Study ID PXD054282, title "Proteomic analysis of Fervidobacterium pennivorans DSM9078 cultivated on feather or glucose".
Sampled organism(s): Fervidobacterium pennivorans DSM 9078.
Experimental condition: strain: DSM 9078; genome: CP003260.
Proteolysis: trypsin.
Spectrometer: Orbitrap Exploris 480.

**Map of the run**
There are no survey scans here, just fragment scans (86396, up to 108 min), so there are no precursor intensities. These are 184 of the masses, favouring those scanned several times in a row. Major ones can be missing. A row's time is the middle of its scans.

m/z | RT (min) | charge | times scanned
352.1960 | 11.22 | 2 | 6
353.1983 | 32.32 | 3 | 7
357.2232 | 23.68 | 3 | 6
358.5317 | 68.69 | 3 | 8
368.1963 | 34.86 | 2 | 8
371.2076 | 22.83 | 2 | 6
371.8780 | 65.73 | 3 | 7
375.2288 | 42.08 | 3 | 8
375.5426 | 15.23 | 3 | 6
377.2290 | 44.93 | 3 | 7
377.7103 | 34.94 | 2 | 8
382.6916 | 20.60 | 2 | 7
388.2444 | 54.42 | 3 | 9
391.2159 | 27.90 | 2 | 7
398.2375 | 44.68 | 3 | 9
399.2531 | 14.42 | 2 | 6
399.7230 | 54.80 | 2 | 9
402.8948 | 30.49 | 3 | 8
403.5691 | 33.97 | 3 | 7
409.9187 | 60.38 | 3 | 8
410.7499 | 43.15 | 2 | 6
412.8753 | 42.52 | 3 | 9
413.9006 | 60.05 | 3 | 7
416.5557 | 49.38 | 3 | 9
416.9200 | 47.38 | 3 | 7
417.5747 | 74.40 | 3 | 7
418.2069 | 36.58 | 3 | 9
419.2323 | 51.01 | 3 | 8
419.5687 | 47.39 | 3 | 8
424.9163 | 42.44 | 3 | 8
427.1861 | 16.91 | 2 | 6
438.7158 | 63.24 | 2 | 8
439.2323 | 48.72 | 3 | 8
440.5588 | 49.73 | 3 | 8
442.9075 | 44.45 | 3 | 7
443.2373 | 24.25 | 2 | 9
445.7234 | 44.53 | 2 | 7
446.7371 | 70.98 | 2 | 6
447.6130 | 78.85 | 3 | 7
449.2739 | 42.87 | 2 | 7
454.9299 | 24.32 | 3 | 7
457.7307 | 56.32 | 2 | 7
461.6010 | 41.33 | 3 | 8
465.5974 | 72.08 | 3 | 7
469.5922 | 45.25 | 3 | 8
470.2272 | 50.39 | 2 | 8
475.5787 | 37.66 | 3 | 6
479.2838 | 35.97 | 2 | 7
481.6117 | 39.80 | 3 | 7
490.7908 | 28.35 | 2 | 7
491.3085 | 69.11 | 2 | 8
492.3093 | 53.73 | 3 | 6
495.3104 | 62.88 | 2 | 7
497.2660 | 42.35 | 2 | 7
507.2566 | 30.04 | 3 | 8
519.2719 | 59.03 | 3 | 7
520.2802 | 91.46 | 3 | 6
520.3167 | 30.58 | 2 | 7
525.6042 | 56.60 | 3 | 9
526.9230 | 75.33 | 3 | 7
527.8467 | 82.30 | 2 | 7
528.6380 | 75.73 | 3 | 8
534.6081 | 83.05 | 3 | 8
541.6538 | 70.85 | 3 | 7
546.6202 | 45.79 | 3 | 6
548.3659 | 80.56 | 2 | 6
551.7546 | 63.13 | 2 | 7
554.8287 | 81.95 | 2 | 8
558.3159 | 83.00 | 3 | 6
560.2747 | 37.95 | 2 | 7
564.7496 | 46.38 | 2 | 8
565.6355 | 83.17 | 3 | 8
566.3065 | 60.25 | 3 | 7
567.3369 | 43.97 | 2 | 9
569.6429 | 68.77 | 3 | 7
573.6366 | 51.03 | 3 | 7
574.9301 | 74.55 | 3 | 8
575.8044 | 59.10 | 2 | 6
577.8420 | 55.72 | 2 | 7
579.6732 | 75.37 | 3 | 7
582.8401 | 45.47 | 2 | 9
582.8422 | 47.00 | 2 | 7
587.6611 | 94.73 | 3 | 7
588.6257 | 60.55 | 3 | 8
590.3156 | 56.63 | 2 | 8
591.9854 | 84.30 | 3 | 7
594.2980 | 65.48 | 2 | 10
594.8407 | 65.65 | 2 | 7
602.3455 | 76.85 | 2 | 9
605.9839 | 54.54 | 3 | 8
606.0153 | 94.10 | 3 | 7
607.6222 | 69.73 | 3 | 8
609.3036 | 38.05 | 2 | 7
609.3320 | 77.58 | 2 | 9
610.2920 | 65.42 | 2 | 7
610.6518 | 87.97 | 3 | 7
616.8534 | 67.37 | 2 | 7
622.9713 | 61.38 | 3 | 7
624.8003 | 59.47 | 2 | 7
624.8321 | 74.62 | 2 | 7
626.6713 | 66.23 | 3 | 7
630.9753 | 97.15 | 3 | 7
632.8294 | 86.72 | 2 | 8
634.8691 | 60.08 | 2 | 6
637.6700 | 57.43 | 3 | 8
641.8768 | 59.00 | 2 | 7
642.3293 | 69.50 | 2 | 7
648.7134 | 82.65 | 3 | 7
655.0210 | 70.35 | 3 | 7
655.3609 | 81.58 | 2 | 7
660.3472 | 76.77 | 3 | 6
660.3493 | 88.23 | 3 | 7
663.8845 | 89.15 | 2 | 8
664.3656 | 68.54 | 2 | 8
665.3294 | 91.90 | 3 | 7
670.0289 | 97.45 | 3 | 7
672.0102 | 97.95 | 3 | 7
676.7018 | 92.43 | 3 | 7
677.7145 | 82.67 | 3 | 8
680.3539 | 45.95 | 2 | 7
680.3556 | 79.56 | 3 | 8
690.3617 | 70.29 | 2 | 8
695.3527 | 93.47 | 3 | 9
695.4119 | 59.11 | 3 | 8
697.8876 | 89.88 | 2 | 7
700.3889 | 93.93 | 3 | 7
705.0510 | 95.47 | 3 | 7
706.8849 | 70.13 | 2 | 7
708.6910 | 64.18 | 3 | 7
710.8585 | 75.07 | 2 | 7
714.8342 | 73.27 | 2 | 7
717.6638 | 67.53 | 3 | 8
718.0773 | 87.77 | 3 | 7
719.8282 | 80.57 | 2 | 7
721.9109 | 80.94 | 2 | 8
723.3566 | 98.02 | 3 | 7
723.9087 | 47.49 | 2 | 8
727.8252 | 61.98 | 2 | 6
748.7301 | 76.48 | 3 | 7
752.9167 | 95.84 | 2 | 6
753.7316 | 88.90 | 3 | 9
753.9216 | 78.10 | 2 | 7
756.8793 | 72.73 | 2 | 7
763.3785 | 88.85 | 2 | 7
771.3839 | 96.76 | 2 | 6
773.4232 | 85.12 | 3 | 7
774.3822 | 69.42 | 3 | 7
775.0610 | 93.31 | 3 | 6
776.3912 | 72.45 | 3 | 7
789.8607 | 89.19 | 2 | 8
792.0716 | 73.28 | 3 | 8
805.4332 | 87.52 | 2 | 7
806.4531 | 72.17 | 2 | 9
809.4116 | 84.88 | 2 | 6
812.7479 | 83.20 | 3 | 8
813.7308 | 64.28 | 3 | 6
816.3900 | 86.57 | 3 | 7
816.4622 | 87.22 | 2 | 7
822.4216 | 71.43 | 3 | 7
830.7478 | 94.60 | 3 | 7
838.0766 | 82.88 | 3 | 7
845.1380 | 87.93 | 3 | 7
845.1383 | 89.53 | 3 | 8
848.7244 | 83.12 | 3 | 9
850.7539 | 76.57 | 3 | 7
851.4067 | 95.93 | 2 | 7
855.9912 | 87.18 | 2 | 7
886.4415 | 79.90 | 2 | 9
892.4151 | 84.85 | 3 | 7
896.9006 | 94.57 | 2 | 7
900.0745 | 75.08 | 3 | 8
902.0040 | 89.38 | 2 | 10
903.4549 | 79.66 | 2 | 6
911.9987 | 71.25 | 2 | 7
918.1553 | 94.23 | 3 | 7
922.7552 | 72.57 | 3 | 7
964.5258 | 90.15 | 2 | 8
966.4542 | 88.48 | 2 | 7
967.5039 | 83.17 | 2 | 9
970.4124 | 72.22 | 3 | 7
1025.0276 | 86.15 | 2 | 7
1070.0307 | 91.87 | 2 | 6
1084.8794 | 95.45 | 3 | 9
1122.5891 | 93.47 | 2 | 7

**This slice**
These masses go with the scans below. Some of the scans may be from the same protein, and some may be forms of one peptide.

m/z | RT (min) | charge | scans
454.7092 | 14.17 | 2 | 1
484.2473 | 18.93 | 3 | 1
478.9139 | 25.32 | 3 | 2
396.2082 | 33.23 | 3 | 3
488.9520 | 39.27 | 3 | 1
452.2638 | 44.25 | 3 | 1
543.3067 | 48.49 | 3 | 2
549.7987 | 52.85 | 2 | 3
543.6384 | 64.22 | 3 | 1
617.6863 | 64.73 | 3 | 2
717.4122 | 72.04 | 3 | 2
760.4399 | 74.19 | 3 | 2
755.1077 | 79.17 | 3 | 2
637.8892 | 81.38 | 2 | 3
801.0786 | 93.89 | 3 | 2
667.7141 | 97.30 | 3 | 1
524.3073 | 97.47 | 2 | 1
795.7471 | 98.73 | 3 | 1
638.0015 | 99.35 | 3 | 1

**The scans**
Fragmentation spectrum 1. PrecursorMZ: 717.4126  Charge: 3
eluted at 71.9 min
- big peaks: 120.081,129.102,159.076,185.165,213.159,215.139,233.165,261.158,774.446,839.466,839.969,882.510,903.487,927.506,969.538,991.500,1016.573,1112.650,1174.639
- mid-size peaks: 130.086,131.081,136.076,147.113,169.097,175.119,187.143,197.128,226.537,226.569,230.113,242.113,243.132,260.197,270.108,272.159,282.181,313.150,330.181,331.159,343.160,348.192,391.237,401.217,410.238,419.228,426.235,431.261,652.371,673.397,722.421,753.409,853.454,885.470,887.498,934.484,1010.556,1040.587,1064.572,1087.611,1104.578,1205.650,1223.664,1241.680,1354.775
Putative peptide: IVSSPALQLEPKPSQIAMLK, probability 0.90
Source protein: Lysophospholipase (Ferpe_0057, H9U9M6)
Assignments:
y(1)	147.113
y(2)	260.197
y(3)	391.237
y(8)	887.498
y(10)	1112.650
y(11)	1241.680
y(12)	1354.775
y(16)^2	882.510
y(18)^2	969.538
b(2)	213.159
y(1)-H2O	129.102
y(1)-NH3	130.086
y(19)-NH3^2	1010.556
b(3)-H2O	282.181
a(2)	185.165
internal-PSQ	313.150
internal-SSPA	343.160
internal-PALQ	410.238
internal-PSQI	426.235

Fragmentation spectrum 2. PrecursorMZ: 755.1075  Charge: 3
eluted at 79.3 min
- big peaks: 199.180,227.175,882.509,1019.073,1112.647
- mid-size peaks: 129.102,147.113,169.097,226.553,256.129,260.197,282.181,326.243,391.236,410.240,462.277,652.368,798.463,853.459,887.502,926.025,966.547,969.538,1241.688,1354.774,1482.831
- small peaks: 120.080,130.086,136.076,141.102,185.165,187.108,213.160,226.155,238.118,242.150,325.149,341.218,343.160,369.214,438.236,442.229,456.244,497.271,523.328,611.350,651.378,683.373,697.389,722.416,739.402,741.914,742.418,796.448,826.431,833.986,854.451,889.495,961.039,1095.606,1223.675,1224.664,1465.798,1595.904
Relative to scan 1, this peptide measures about 113.08 Da heavier. Shared peaks include scan 1's y(2), y(3), y(8), y(10), y(11), y(12), y(16)^2 and y(18)^2. Shifted by that mass: that scan's b(2) to 326.243 (b(3) here).
Putative peptide: LIVSSPALQLEPKPSQIAMLK, probability 0.99
Source protein: Lysophospholipase (Ferpe_0057, H9U9M6)
Assignments:
y(1)	147.113
y(2)	260.197
y(3)	391.236
y(4)	462.277
y(8)	887.502
y(10)	1112.647
y(11)	1241.688
y(12)	1354.774
y(13)	1482.831
y(13)^2	741.914
y(14)	1595.904
y(14)^2	798.463
y(15)^2	833.986
y(16)^2	882.509
y(17)^2	926.025
y(18)^2	969.538
y(19)^2	1019.073
b(2)	227.175
b(3)	326.243
y(1)-H2O	129.102
y(1)-NH3	130.086
y(11)-H2O	1223.675
y(11)-NH3	1224.664
y(13)-NH3	1465.798
a(2)	199.180
internal-PA-CO	141.102
internal-PA	169.097
internal-IV-CO	185.165
internal-VS	187.108
internal-IV	213.160
internal-PK	226.155
internal-SPA-H2O	238.118
internal-LQ	242.150
internal-SPA	256.129
internal-PAL	282.181
internal-SSPA	343.160
internal-SPAL	369.214
internal-PALQ	410.240
internal-PSQIA	497.271
internal-PKPSQI	651.378
internal-PALQLE	652.368
y(13)^2+i	742.418

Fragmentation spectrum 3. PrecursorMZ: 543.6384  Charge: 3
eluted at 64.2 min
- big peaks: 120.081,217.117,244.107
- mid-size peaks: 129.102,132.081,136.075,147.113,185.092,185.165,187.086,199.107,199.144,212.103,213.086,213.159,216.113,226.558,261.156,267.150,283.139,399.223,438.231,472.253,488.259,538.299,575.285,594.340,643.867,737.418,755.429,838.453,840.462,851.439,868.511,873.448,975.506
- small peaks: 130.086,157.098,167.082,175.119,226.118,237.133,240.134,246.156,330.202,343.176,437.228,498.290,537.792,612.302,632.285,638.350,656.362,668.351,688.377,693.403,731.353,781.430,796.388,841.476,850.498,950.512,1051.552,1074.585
Putative peptide: GWVVIVHGLGEHIGR, probability 0.99
Source protein: Lysophospholipase (Ferpe_0057, H9U9M6)
Assignments:
y(1)	175.119
y(6)	668.351
y(7)	781.430
y(8)	838.453
y(9)	975.506
y(9)^2	488.259
y(10)	1074.585
y(10)^2	537.792
y(11)^2	594.340
y(12)^2	643.867
y(13)^2	693.403
b(2)	244.107
b(3)	343.176
a(2)	216.113
y(10)^2+i	538.299
Probably co-isolated: FFPNATVYIHGAYK (3+, m/z 543.28): y(1) 147.113, y(4) 438.231, y(6) 688.377, y(7) 851.439, y(8) 950.512, y(9) 1051.552

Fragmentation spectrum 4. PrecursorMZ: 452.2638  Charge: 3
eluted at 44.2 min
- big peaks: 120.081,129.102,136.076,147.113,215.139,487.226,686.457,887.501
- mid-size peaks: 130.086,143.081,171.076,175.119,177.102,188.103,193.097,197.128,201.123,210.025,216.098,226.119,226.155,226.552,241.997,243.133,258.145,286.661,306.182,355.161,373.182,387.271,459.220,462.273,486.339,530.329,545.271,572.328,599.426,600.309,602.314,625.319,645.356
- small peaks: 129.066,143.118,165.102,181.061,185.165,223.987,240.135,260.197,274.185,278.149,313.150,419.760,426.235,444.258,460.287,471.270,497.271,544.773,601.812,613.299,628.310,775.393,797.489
Compared with scan 1, this peptide measures about 795.45 Da lighter. Shared peaks include scan 1's y(1), y(2) and y(8).
Putative peptide: LEPKPSQIAMLK, probability 0.80
Source protein: Lysophospholipase (Ferpe_0057, H9U9M6), if the peptide is right
Assignments:
y(1)	147.113
y(2)	260.197
y(4)	462.273
y(8)	887.501
y(8)^2	444.258
b(2)	243.133
y(1)-H2O	129.102
y(1)-NH3	130.086
a(2)	215.139

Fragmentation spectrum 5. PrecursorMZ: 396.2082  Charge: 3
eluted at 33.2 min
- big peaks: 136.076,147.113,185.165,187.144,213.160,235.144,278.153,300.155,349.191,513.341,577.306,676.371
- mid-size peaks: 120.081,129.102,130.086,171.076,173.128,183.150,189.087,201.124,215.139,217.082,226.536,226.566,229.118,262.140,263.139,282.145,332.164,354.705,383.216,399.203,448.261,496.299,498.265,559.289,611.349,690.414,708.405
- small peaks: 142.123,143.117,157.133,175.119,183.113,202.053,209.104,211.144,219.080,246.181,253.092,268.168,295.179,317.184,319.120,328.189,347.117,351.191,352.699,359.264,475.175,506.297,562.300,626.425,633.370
Putative peptide: YVTDPLVHDK, probability 0.99
Source protein: Lysophospholipase (Ferpe_0057, H9U9M6)
Assignments:
y(1)	147.113
y(2)	262.140
y(3)	399.203
y(4)	498.265
y(5)	611.349
y(6)	708.405
y(6)^2	354.705
b(2)	263.139
y(1)-H2O	129.102
y(1)-NH3	130.086
a(2)	235.144
internal-PLVHD	562.300
imm. Y	136.076

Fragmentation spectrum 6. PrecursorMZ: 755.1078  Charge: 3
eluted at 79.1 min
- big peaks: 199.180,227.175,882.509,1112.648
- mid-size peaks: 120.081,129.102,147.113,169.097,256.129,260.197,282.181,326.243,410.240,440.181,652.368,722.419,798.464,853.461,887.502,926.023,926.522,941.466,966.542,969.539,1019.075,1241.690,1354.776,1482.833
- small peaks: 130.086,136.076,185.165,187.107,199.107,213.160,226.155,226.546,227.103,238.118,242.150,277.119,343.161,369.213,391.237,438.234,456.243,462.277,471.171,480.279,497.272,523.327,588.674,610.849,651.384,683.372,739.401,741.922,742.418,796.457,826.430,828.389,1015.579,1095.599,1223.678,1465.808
Same precursor as scan 2 and at about the same time. Recurring here: that scan's y(12), y(13), y(13)^2, y(14)^2, y(16)^2, y(17)^2, y(18)^2 and y(19)^2.
Putative peptide: LIVSSPALQLEPKPSQIAMLK, probability 0.99
Source protein: Lysophospholipase (Ferpe_0057, H9U9M6)
Assignments:
y(1)	147.113
y(2)	260.197
y(3)	391.237
y(4)	462.277
y(8)	887.502
y(10)	1112.648
y(11)	1241.690
y(12)	1354.776
y(13)	1482.833
y(13)^2	741.922
y(14)^2	798.464
y(16)^2	882.509
y(17)^2	926.023
y(18)^2	969.539
y(19)^2	1019.075
b(2)	227.175
b(3)	326.243
y(1)-H2O	129.102
y(1)-NH3	130.086
y(11)-H2O	1223.678
y(13)-NH3	1465.808
a(2)	199.180
internal-PA	169.097
internal-IV-CO	185.165
internal-VS	187.107
internal-EP-CO	199.107
internal-IV	213.160
internal-PK	226.155
internal-EP	227.103
internal-SPA-H2O	238.118
internal-LQ	242.150
internal-SPA	256.129
internal-PAL	282.181
internal-SSPA	343.161
internal-SPAL	369.213
internal-PALQ	410.240
internal-PSQIA	497.272
internal-PALQL	523.327
internal-PKPSQI	651.384
internal-PALQLE	652.368
y(13)^2+i	742.418
y(17)^2+i	926.522

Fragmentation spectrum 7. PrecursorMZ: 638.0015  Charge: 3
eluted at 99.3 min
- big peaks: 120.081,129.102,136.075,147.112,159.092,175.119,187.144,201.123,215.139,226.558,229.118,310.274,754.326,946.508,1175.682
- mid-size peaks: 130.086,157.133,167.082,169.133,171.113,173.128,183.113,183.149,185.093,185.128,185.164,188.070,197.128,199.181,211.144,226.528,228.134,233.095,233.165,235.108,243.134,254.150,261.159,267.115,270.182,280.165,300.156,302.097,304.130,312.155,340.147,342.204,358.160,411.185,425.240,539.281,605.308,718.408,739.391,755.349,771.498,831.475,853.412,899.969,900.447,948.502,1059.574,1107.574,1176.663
Putative peptide: GHTSIEEVIDLIDEITK, probability 0.90
Source protein: Lysophospholipase (Ferpe_0057, H9U9M6)
Assignments:
y(1)	147.112
y(5)	605.308
y(6)	718.408
y(7)	831.475
y(8)	946.508
y(9)	1059.574
b(7)	754.326
b(8)	853.412
y(1)-H2O	129.102
y(1)-NH3	130.086

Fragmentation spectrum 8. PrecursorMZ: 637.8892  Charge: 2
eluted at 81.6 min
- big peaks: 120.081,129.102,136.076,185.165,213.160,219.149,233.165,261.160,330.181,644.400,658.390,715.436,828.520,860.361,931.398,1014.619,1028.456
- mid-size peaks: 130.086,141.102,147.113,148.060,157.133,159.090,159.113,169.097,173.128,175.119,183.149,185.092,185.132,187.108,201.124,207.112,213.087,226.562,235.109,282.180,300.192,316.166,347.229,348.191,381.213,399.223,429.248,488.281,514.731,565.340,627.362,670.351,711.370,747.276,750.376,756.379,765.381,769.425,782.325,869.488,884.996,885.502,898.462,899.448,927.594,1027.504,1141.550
Putative peptide: IFSVLAPSLTVK, probability 0.99
Source protein: Lysophospholipase (Ferpe_0057, H9U9M6)
Assignments:
y(1)	147.113
y(3)	347.229
y(6)	644.400
y(7)	715.436
y(8)	828.520
y(9)	927.594
y(10)	1014.619
b(2)	261.160
b(3)	348.191
y(1)-H2O	129.102
y(1)-NH3	130.086
b(3)-H2O	330.181
b(4)-H2O	429.248
a(2)	233.165
internal-LAP	282.180
internal-SVL	300.192
internal-PSLT	399.223
imm. F	120.081

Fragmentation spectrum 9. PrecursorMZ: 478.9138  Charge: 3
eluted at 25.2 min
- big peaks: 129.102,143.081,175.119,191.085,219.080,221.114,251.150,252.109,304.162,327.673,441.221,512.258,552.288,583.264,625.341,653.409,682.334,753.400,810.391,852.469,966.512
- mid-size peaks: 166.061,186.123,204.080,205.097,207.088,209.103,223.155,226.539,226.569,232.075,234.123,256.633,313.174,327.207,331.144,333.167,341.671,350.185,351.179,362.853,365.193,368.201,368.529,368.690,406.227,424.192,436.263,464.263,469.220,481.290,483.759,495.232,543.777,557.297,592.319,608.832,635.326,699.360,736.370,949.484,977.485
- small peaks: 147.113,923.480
Putative peptide: SMLHNVQLAHER, probability 0.99
Source protein: Lysophospholipase (Ferpe_0057, H9U9M6)
Assignments:
y(1)	175.119
y(2)	304.162
y(3)	441.221
y(3)^2	221.114
y(4)	512.258
y(4)^2	256.633
y(5)	625.341
y(5)^2	313.174
y(6)	753.400
y(7)	852.469
y(8)	966.512
y(8)^2	483.759
y(9)^2	552.288
y(9)^3	368.529
y(10)^2	608.832
b(2)	219.080
b(4)	469.220
b(5)	583.264
b(6)	682.334
b(6)^2	341.671
b(7)	810.391
b(8)	923.480
y(3)-NH3	424.192
y(4)-NH3	495.232
y(6)-NH3	736.370
y(6)-H2O^2	368.201
y(6)-NH3^2	368.690
y(8)-NH3	949.484
y(9)-NH3^2	543.777
b(9)-NH3	977.485
a(2)	191.085
internal-AH	209.103
internal-LH-CO	223.155
internal-LH	251.150
internal-HN	252.109
internal-HNV	351.179
internal-LHN	365.193
internal-LHNV	464.263

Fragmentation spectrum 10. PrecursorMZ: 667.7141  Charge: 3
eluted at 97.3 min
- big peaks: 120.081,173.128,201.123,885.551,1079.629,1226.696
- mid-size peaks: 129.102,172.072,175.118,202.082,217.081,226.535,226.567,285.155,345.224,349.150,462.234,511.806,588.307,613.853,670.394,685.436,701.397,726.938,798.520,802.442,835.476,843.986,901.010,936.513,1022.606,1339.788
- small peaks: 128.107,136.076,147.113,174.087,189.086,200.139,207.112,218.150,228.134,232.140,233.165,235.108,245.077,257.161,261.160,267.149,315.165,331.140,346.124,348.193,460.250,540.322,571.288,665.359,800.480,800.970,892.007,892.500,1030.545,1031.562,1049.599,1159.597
Putative peptide: TVNSFILFGHSLGGLIAVR, probability 0.99
Source protein: Lysophospholipase (Ferpe_0057, H9U9M6)
Assignments:
y(1)	175.118
y(3)	345.224
y(7)	685.436
y(8)	798.520
y(9)	885.551
y(10)	1022.606
y(10)^2	511.806
y(11)	1079.629
y(11)^2	540.322
y(12)	1226.696
y(12)^2	613.853
y(13)	1339.788
y(13)^2	670.394
y(14)^2	726.938
y(15)^2	800.480
y(16)^2	843.986
y(17)^2	901.010
b(2)	201.123
b(3)	315.165
y(2)-NH3	257.161
y(16)-NH3^2	835.476
y(17)-H2O^2	892.007
y(17)-NH3^2	892.500
a(2)	173.128
internal-NS-CO	174.087
internal-NS	202.082
internal-SF-CO	207.112
internal-LGG	228.134
internal-FI-CO	233.165
internal-SF	235.108
internal-FI	261.160
internal-NSF-H2O	331.140
internal-SFI	348.193
internal-NSF	349.150
internal-NSFI	462.234
imm. F	120.081
Probably co-isolated: GNLLTGIIEFTR (2+, m/z 667.38): b(2) 172.072, b(3) 285.155, y(5) 665.359, y(8) 936.513, y(9) 1049.599

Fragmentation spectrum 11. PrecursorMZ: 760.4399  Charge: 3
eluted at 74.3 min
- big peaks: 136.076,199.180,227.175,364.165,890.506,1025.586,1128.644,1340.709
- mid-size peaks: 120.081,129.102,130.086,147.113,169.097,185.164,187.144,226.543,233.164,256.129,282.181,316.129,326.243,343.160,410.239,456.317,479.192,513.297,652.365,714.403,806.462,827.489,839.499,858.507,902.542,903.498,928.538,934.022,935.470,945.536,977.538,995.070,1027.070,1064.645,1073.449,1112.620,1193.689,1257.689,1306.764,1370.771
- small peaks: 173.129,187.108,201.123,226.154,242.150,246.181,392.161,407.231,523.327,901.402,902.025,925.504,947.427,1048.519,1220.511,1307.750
Compared with scan 6, the neutral mass is about 16.00 Da heavier. The peaks in common include that scan's b(2), b(3) and y(1). Shifted by that mass: scan 6's y(3) to 407.231, y(8) to 903.498, y(10) to 1128.644, y(11) to 1257.689, y(12) to 1370.771.
Putative peptide: LIVSSPALQLEPKPSQIAM[+15.9949]LK, probability 0.99
Source protein: Lysophospholipase (Ferpe_0057, H9U9M6)
Assignments:
y(1)	147.113
y(3)	407.231
y(8)	903.498
y(10)	1128.644
y(11)	1257.689
y(12)	1370.771
y(14)^2	806.462
y(16)^2	890.506
y(17)^2	934.022
y(18)^2	977.538
y(19)^2	1027.070
b(2)	227.175
b(3)	326.243
y(1)-H2O	129.102
y(1)-NH3	130.086
y(8)-CH4SO	839.499
y(10)-CH4SO	1064.645
y(11)-CH4SO	1193.689
y(12)-CH4SO	1306.764
y(16)-CH4SO^2	858.507
y(17)-CH4SO^2	902.025
y(17)-NH3^2	925.504
y(18)-CH4SO^2	945.536
y(19)-CH4SO^2	995.070
b(18)-NH3^2	928.538
a(2)	199.180
internal-PA	169.097
internal-VS	187.108
internal-PK	226.154
internal-LQ	242.150
internal-SPA	256.129
internal-PAL	282.181
internal-SSPA	343.160
internal-PALQ	410.239
internal-PALQL	523.327
internal-PALQLE	652.365

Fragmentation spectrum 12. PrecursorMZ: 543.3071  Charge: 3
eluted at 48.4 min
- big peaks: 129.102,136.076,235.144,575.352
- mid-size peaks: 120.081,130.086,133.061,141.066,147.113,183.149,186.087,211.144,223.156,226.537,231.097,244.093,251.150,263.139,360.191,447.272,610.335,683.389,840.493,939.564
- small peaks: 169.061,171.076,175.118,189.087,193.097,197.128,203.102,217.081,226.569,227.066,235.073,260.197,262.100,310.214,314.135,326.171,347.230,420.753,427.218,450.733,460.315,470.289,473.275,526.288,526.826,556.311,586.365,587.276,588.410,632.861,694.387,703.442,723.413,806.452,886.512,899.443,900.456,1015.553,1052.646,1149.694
Against scan 5, the neutral mass is about 441.30 Da heavier. The peaks in common include that scan's b(2) and y(1). Moved by the same mass: scan 5's y(2) to 703.442 (y(6) here), y(3) to 840.493 (y(7) here), y(4) to 939.564 (y(8) here), y(5) to 1052.646 (y(9) here), y(6) to 1149.694 (y(10) here).
Putative peptide: YVTDPLVHDKISIK, probability 0.99
Source protein: Lysophospholipase (Ferpe_0057, H9U9M6)
Assignments:
y(1)	147.113
y(2)	260.197
y(3)	347.230
y(4)	460.315
y(5)	588.410
y(6)	703.442
y(7)	840.493
y(7)^2	420.753
y(8)	939.564
y(8)^2	470.289
y(9)	1052.646
y(9)^2	526.826
y(10)	1149.694
y(10)^2	575.352
y(11)^2	632.861
y(12)^2	683.389
b(2)	263.139
y(1)-H2O	129.102
y(1)-NH3	130.086
a(2)	235.144
internal-PL-CO	183.149
internal-TD-CO	189.087
internal-PL	211.144
internal-TD	217.081
internal-PLV	310.214
internal-TDP	314.135
internal-DPL	326.171
internal-TDPL	427.218
internal-PLVH	447.272
imm. Y	136.076

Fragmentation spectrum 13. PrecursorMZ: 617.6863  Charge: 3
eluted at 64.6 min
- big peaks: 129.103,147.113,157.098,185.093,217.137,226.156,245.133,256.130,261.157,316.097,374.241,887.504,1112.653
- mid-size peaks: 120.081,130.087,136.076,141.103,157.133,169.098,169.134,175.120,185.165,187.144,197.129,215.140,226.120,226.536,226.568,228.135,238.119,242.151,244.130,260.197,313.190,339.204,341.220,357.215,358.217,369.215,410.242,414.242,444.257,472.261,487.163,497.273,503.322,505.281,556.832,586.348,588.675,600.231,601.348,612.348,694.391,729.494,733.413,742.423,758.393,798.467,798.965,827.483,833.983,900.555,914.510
Compared with scan 1, this peptide measures about 299.18 Da lighter. Shared peaks include that scan's y(1), y(2), y(8) and y(10).
Putative peptide: SPALQLEPKPSQIAMLK, probability 0.99
Source protein: Lysophospholipase (Ferpe_0057, H9U9M6)
Assignments:
y(1)	147.113
y(2)	260.197
y(8)	887.504
y(8)^2	444.257
y(10)	1112.653
y(10)^2	556.832
y(14)^2	798.467
y(15)^2	833.983
y(16)^3	588.675
b(2)	185.093
b(3)	256.130
b(4)	369.215
b(5)	497.273
y(1)-H2O	129.103
y(1)-NH3	130.087
y(11)-H2O^2	612.348
y(13)-NH3^2	733.413
b(3)-H2O	238.119
a(2)	157.098
a(3)	228.135
a(4)	341.220
internal-ALQ	313.190
internal-PALQ	410.242
y(14)^2+i	798.965

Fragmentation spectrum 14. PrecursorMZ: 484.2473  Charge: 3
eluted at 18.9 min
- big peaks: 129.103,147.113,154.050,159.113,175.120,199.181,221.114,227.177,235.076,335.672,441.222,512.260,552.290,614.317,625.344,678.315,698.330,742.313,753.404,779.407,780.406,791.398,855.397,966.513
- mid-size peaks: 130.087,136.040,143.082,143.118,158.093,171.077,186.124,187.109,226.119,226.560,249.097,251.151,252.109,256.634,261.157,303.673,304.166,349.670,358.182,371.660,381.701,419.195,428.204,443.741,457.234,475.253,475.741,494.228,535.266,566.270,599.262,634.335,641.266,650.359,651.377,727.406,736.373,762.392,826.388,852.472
Against scan 9, the neutral mass is about 16.00 Da heavier. Recurring here: that scan's y(3)^2, y(4), y(4)^2, y(5), y(6), y(7), y(8) and y(9)^2. Moved by the same mass, divided by the ion's charge: that scan's b(2) to 235.076, b(5) to 599.262, b(6) to 698.330, b(6)^2 to 349.670, b(7) to 826.388.
Putative peptide: SM[+15.9949]LHNVQLAHER, probability 0.99
Source protein: Lysophospholipase (Ferpe_0057, H9U9M6)
Assignments:
y(1)	175.120
y(2)	304.166
y(3)	441.222
y(3)^2	221.114
y(4)	512.260
y(4)^2	256.634
y(5)	625.344
y(6)	753.404
y(7)	852.472
y(8)	966.513
y(9)^2	552.290
b(2)	235.076
b(5)	599.262
b(6)	698.330
b(6)^2	349.670
b(7)	826.388
y(1)-NH3	158.093
y(6)-NH3	736.373
y(8)-NH3^2	475.253
b(2)-CH4SO	171.077
b(5)-CH4SO	535.266
b(6)-CH4SO	634.335
b(7)-CH4SO	762.392

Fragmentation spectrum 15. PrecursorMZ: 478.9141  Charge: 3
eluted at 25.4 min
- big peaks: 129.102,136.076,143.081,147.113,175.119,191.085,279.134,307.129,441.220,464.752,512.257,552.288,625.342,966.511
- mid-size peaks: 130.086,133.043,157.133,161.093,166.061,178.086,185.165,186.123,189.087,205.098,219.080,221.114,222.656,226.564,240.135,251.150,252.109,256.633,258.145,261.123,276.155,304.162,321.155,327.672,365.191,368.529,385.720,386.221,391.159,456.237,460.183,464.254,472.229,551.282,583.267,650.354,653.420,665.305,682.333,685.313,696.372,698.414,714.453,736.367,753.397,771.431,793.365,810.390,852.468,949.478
Same precursor as scan 9 and at about the same time. The peaks in common include scan 9's y(4), y(4)^2, y(5), y(6), y(7), y(8), y(9)^2 and y(9)^3.
Putative peptide: SMLHNVQLAHER, probability 0.99
Source protein: Lysophospholipase (Ferpe_0057, H9U9M6)
Assignments:
y(1)	175.119
y(2)	304.162
y(3)	441.220
y(3)^2	221.114
y(4)	512.257
y(4)^2	256.633
y(5)	625.342
y(6)	753.397
y(7)	852.468
y(8)	966.511
y(9)^2	552.288
y(9)^3	368.529
b(2)	219.080
b(5)	583.267
b(6)	682.333
b(7)	810.390
y(6)-NH3	736.367
y(8)-NH3	949.478
b(6)-NH3	665.305
b(7)-NH3	793.365
a(2)	191.085
internal-LHN	365.191

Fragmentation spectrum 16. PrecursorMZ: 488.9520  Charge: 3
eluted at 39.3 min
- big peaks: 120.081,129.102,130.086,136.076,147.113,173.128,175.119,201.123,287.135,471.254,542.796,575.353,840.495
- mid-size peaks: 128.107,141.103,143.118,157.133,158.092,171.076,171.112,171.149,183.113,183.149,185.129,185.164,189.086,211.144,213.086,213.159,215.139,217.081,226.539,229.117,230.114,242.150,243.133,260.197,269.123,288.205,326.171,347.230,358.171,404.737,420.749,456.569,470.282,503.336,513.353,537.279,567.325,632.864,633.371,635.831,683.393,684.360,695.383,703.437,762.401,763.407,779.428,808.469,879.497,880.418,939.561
Against scan 12, this peptide measures about 163.07 Da lighter. The peaks in common include that scan's y(6), y(7), y(7)^2, y(8), y(8)^2, y(10)^2, y(11)^2 and y(12)^2.
Putative peptide: VTDPLVHDKISIK, probability 0.99
Source protein: Lysophospholipase (Ferpe_0057, H9U9M6)
Assignments:
y(1)	147.113
y(2)	260.197
y(3)	347.230
y(6)	703.437
y(7)	840.495
y(7)^2	420.749
y(8)	939.561
y(8)^2	470.282
y(10)^2	575.353
y(11)^2	632.864
y(12)^2	683.393
b(2)	201.123
b(7)	762.401
y(1)-H2O	129.102
y(1)-NH3	130.086
b(2)-H2O	183.113
a(2)	173.128
internal-DPL	326.171
y(11)^2+i	633.371

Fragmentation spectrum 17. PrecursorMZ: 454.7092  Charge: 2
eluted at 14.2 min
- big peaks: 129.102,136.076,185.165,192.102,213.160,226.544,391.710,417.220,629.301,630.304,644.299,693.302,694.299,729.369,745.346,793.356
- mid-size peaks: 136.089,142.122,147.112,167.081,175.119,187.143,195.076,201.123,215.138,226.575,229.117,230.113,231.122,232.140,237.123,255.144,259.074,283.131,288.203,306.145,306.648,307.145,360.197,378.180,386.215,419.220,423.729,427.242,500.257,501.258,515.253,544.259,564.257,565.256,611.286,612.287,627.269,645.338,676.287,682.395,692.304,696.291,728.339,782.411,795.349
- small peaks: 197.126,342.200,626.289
Putative peptide: YTEERPN, probability 0.90
Source protein: Lysophospholipase (Ferpe_0057, H9U9M6)
Assignments:
y(2)	230.113
y(3)	386.215
y(4)	515.253
y(5)	644.299
y(6)	745.346
y(5)-H2O	626.289
y(5)-NH3	627.269
a(2)	237.123
imm. Y	136.076

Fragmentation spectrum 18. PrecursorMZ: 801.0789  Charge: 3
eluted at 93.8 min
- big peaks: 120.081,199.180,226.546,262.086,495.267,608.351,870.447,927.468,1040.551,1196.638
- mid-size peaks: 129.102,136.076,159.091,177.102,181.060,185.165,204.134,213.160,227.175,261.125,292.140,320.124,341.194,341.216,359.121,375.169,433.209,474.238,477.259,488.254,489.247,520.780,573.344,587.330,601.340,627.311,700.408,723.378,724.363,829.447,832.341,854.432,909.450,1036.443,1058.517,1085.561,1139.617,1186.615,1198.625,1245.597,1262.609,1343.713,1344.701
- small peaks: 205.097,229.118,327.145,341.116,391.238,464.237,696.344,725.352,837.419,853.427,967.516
Putative peptide: LINM[+15.9949]LVENDFGVIGFDLPGHGK, probability 0.99
Source protein: Lysophospholipase (Ferpe_0057, H9U9M6)
Assignments:
y(2)	204.134
y(3)	341.194
y(5)	495.267
y(6)	608.351
y(7)	723.378
y(8)	870.447
y(9)	927.468
y(9)^2	464.237
y(10)	1040.551
y(10)^2	520.780
y(11)	1139.617
y(12)	1196.638
y(13)	1343.713
b(2)	227.175
b(3)	341.216
b(4)	488.254
b(5)	601.340
b(6)	700.408
b(7)	829.447
b(9)	1058.517
b(11)	1262.609
y(1)-H2O	129.102
y(8)-NH3	853.427
y(9)-H2O	909.450
a(2)	199.180
a(5)	573.344
internal-FG-CO	177.102
internal-LV-CO	185.165
internal-FG	205.097
internal-LV	213.160
internal-VE	229.118
internal-M[+15.9949]L	261.125
internal-NM[+15.9949]	262.086
internal-PGH	292.140
internal-DFG	320.124
internal-END	359.121
internal-INM[+15.9949]	375.169
internal-IGFD	433.209
internal-NM[+15.9949]LV	474.238
imm. F	120.081

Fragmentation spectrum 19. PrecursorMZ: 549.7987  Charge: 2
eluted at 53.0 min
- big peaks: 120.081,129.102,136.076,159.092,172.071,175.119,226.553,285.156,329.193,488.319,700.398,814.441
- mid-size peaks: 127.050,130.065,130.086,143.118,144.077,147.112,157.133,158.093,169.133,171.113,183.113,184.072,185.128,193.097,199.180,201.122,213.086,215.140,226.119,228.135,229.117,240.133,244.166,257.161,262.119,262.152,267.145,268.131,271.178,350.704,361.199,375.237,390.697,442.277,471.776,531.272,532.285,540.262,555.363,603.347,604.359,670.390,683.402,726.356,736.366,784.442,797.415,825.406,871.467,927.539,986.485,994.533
Putative peptide: NGINPDLLSR, probability 0.99
Source protein: Lysophospholipase (Ferpe_0057, H9U9M6)
Assignments:
y(1)	175.119
y(2)	262.152
y(3)	375.237
y(4)	488.319
y(5)	603.347
y(6)	700.398
y(6)^2	350.704
y(7)	814.441
b(2)	172.071
b(3)	285.156
y(1)-NH3	158.093
y(7)-NH3	797.415
b(3)-H2O	267.145
b(3)-NH3	268.131
a(2)	144.077
a(3)	257.161
internal-GI-CO	143.118
internal-GI	171.113
internal-LS-H2O	183.113
internal-LS	201.122
internal-PD	213.086
internal-IN	228.135
internal-DL	229.117

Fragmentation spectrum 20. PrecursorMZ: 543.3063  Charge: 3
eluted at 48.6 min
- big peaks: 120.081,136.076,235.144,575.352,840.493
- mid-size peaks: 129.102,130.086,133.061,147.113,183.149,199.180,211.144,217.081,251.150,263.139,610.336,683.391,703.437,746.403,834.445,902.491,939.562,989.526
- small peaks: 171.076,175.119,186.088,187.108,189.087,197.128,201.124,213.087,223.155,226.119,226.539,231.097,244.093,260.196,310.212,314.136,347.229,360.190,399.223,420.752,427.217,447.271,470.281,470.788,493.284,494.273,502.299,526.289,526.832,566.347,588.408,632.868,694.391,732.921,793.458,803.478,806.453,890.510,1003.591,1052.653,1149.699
The same precursor as scan 12 and at about the same time. Recurring here: scan 12's y(8), y(8)^2, y(9), y(9)^2, y(10), y(10)^2, y(11)^2 and y(12)^2.
Putative peptide: YVTDPLVHDKISIK, probability 0.99
Source protein: Lysophospholipase (Ferpe_0057, H9U9M6)
Assignments:
y(1)	147.113
y(2)	260.196
y(3)	347.229
y(5)	588.408
y(6)	703.437
y(7)	840.493
y(7)^2	420.752
y(8)	939.562
y(8)^2	470.281
y(9)	1052.653
y(9)^2	526.832
y(10)	1149.699
y(10)^2	575.352
y(11)^2	632.868
y(12)^2	683.391
y(13)^2	732.921
b(2)	263.139
y(1)-H2O	129.102
y(1)-NH3	130.086
y(10)-H2O^2	566.347
a(2)	235.144
internal-PL-CO	183.149
internal-TD-CO	189.087
internal-VT	201.124
internal-PL	211.144
internal-DP	213.087
internal-TD	217.081
internal-PLV	310.212
internal-TDP	314.136
internal-TDPL	427.217
internal-PLVH	447.271
internal-HDKI	494.273
imm. Y	136.076

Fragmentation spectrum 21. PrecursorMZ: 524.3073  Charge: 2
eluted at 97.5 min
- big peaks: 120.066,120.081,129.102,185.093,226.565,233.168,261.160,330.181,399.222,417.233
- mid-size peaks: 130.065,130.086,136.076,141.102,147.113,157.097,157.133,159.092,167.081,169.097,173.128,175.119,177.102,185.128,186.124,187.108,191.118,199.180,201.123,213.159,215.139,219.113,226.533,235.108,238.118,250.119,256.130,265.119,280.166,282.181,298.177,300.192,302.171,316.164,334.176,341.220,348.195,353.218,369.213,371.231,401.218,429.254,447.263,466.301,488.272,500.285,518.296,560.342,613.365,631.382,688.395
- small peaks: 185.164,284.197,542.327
Compared with scan 8, the neutral mass is about 227.16 Da lighter. Shared peaks include that scan's b(2) and b(3). Shifted by that mass: scan 8's y(3) to 120.066 (y(1) here), y(6) to 417.233 (y(4) here), y(7) to 488.272 (y(5) here).
Putative peptide: IFSVLAPSLT, probability 0.99
Source protein: Lysophospholipase (Ferpe_0057, H9U9M6)
Assignments:
y(1)	120.066
y(4)	417.233
y(5)	488.272
b(2)	261.160
b(3)	348.195
b(4)	447.263
b(5)	560.342
b(6)	631.382
y(2)-H2O	215.139
y(3)-H2O	302.171
y(4)-H2O	399.222
b(3)-H2O	330.181
b(4)-H2O	429.254
b(6)-H2O	613.365
a(2)	233.168
internal-AP-CO	141.102
internal-PS-CO	157.097
internal-LA-CO	157.133
internal-PS-H2O	167.081
internal-AP	169.097
internal-SL-CO	173.128
internal-PS	185.093
internal-LA	185.128
internal-VL-CO	185.164
internal-SV	187.108
internal-SL	201.123
internal-VL	213.159
internal-FS	235.108
internal-APS-H2O	238.118
internal-APS	256.130
internal-PSL-H2O	280.166
internal-LAP	282.181
internal-VLA	284.197
internal-PSL	298.177
internal-SVL	300.192
internal-FSV-H2O	316.164
internal-FSV	334.176
internal-LAPS	369.213
internal-SVLA	371.231
imm. F	120.081

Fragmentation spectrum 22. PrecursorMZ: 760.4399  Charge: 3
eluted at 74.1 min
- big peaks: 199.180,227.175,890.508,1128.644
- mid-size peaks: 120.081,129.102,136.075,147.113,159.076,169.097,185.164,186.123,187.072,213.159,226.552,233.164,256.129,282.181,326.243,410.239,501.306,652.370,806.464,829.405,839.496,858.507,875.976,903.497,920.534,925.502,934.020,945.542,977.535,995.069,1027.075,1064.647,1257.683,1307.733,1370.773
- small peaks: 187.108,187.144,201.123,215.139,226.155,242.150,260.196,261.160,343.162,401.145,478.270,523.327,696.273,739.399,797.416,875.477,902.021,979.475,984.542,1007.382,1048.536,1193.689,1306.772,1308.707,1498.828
The same precursor as scan 11 and at about the same time. The peaks in common include scan 11's y(10), y(11), y(12), y(14)^2, y(16)^2, y(17)^2, y(18)^2 and y(19)^2.
Putative peptide: LIVSSPALQLEPKPSQIAM[+15.9949]LK, probability 0.99
Source protein: Lysophospholipase (Ferpe_0057, H9U9M6)
Assignments:
y(1)	147.113
y(2)	260.196
y(4)	478.270
y(8)	903.497
y(10)	1128.644
y(11)	1257.683
y(12)	1370.773
y(13)	1498.828
y(14)^2	806.464
y(16)^2	890.508
y(17)^2	934.020
y(18)^2	977.535
y(19)^2	1027.075
b(2)	227.175
b(3)	326.243
y(1)-H2O	129.102
y(8)-CH4SO	839.496
y(10)-CH4SO	1064.647
y(11)-CH4SO	1193.689
y(12)-CH4SO	1306.772
y(16)-CH4SO^2	858.507
y(17)-CH4SO^2	902.021
y(17)-NH3^2	925.502
y(18)-CH4SO^2	945.542
y(19)-CH4SO^2	995.069
a(2)	199.180
internal-PA	169.097
internal-IV-CO	185.164
internal-VS	187.108
internal-IV	213.159
internal-PK	226.155
internal-LQ	242.150
internal-SPA	256.129
internal-PAL	282.181
internal-SSPA	343.162
internal-PALQ	410.239
internal-PALQL	523.327
internal-PALQLE	652.370

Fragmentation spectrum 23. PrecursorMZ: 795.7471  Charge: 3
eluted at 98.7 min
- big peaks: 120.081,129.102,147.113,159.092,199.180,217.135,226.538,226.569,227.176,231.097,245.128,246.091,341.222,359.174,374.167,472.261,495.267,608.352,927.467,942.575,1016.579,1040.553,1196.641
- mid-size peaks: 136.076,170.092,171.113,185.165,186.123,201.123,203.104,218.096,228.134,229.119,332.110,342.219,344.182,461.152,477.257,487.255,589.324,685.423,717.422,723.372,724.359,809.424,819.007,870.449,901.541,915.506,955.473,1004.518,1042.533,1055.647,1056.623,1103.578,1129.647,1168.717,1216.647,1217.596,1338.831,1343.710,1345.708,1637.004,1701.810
Against scan 18, the neutral mass is about 16.00 Da lighter. Shared peaks include that scan's y(5), y(6), y(7), y(8), y(9), y(10), y(12) and y(13). Moved by the same mass: that scan's b(4) to 472.261, b(9) to 1042.533.
Putative peptide: LINMLVENDFGVIGFDLPGHGK, probability 0.99
Source protein: Lysophospholipase (Ferpe_0057, H9U9M6)
Assignments:
y(1)	147.113
y(5)	495.267
y(6)	608.352
y(7)	723.372
y(8)	870.449
y(9)	927.467
y(10)	1040.553
y(12)	1196.641
y(13)	1343.710
y(16)	1701.810
b(2)	227.176
b(3)	341.222
b(4)	472.261
b(9)	1042.533
y(1)-H2O	129.102
y(2)-H2O	186.123
a(2)	199.180
internal-IG	171.113
internal-VE-CO	201.123
internal-NM-CO	218.096
internal-IN	228.134
internal-VE	229.119
internal-NM	246.091
internal-INM	359.174
imm. F	120.081

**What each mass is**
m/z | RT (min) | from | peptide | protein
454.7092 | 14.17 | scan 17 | YTEERPN | Lysophospholipase (H9U9M6)
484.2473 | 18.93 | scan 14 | SM[+15.9949]LHNVQLAHER | Lysophospholipase (H9U9M6)
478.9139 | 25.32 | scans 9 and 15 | SMLHNVQLAHER | Lysophospholipase (H9U9M6)
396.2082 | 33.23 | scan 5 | YVTDPLVHDK | Lysophospholipase (H9U9M6)
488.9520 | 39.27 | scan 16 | VTDPLVHDKISIK | Lysophospholipase (H9U9M6)
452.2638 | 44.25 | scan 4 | LEPKPSQIAMLK (uncertain) | Lysophospholipase (H9U9M6), if the peptide is right
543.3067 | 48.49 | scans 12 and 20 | YVTDPLVHDKISIK | Lysophospholipase (H9U9M6)
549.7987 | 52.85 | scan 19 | NGINPDLLSR | Lysophospholipase (H9U9M6)
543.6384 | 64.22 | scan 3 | GWVVIVHGLGEHIGR | Lysophospholipase (H9U9M6)
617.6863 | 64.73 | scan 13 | SPALQLEPKPSQIAMLK | Lysophospholipase (H9U9M6)
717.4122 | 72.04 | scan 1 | IVSSPALQLEPKPSQIAMLK | Lysophospholipase (H9U9M6)
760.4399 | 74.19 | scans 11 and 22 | LIVSSPALQLEPKPSQIAM[+15.9949]LK | Lysophospholipase (H9U9M6)
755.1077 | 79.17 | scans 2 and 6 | LIVSSPALQLEPKPSQIAMLK | Lysophospholipase (H9U9M6)
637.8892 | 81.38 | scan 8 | IFSVLAPSLTVK | Lysophospholipase (H9U9M6)
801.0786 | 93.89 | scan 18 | LINM[+15.9949]LVENDFGVIGFDLPGHGK | Lysophospholipase (H9U9M6)
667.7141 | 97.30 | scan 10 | TVNSFILFGHSLGGLIAVR | Lysophospholipase (H9U9M6)
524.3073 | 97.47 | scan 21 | IFSVLAPSLT | Lysophospholipase (H9U9M6)
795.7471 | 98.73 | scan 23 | LINMLVENDFGVIGFDLPGHGK | Lysophospholipase (H9U9M6)
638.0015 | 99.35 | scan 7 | GHTSIEEVIDLIDEITK | Lysophospholipase (H9U9M6)

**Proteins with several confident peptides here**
- Scans 1, 2, 3, 5, 6, 7, 8, 9, 10, 11, 12, 13, 14, 15, 16, 17, 18, 19, 20, 21, 22 and 23: 15 peptides of Lysophospholipase (Ferpe_0057, H9U9M6). These scans cover residues 13-27, 31-52, 58-100, 105-147, 155-168 and 172-183 of its 260 residues. Scan 4 may belong here too.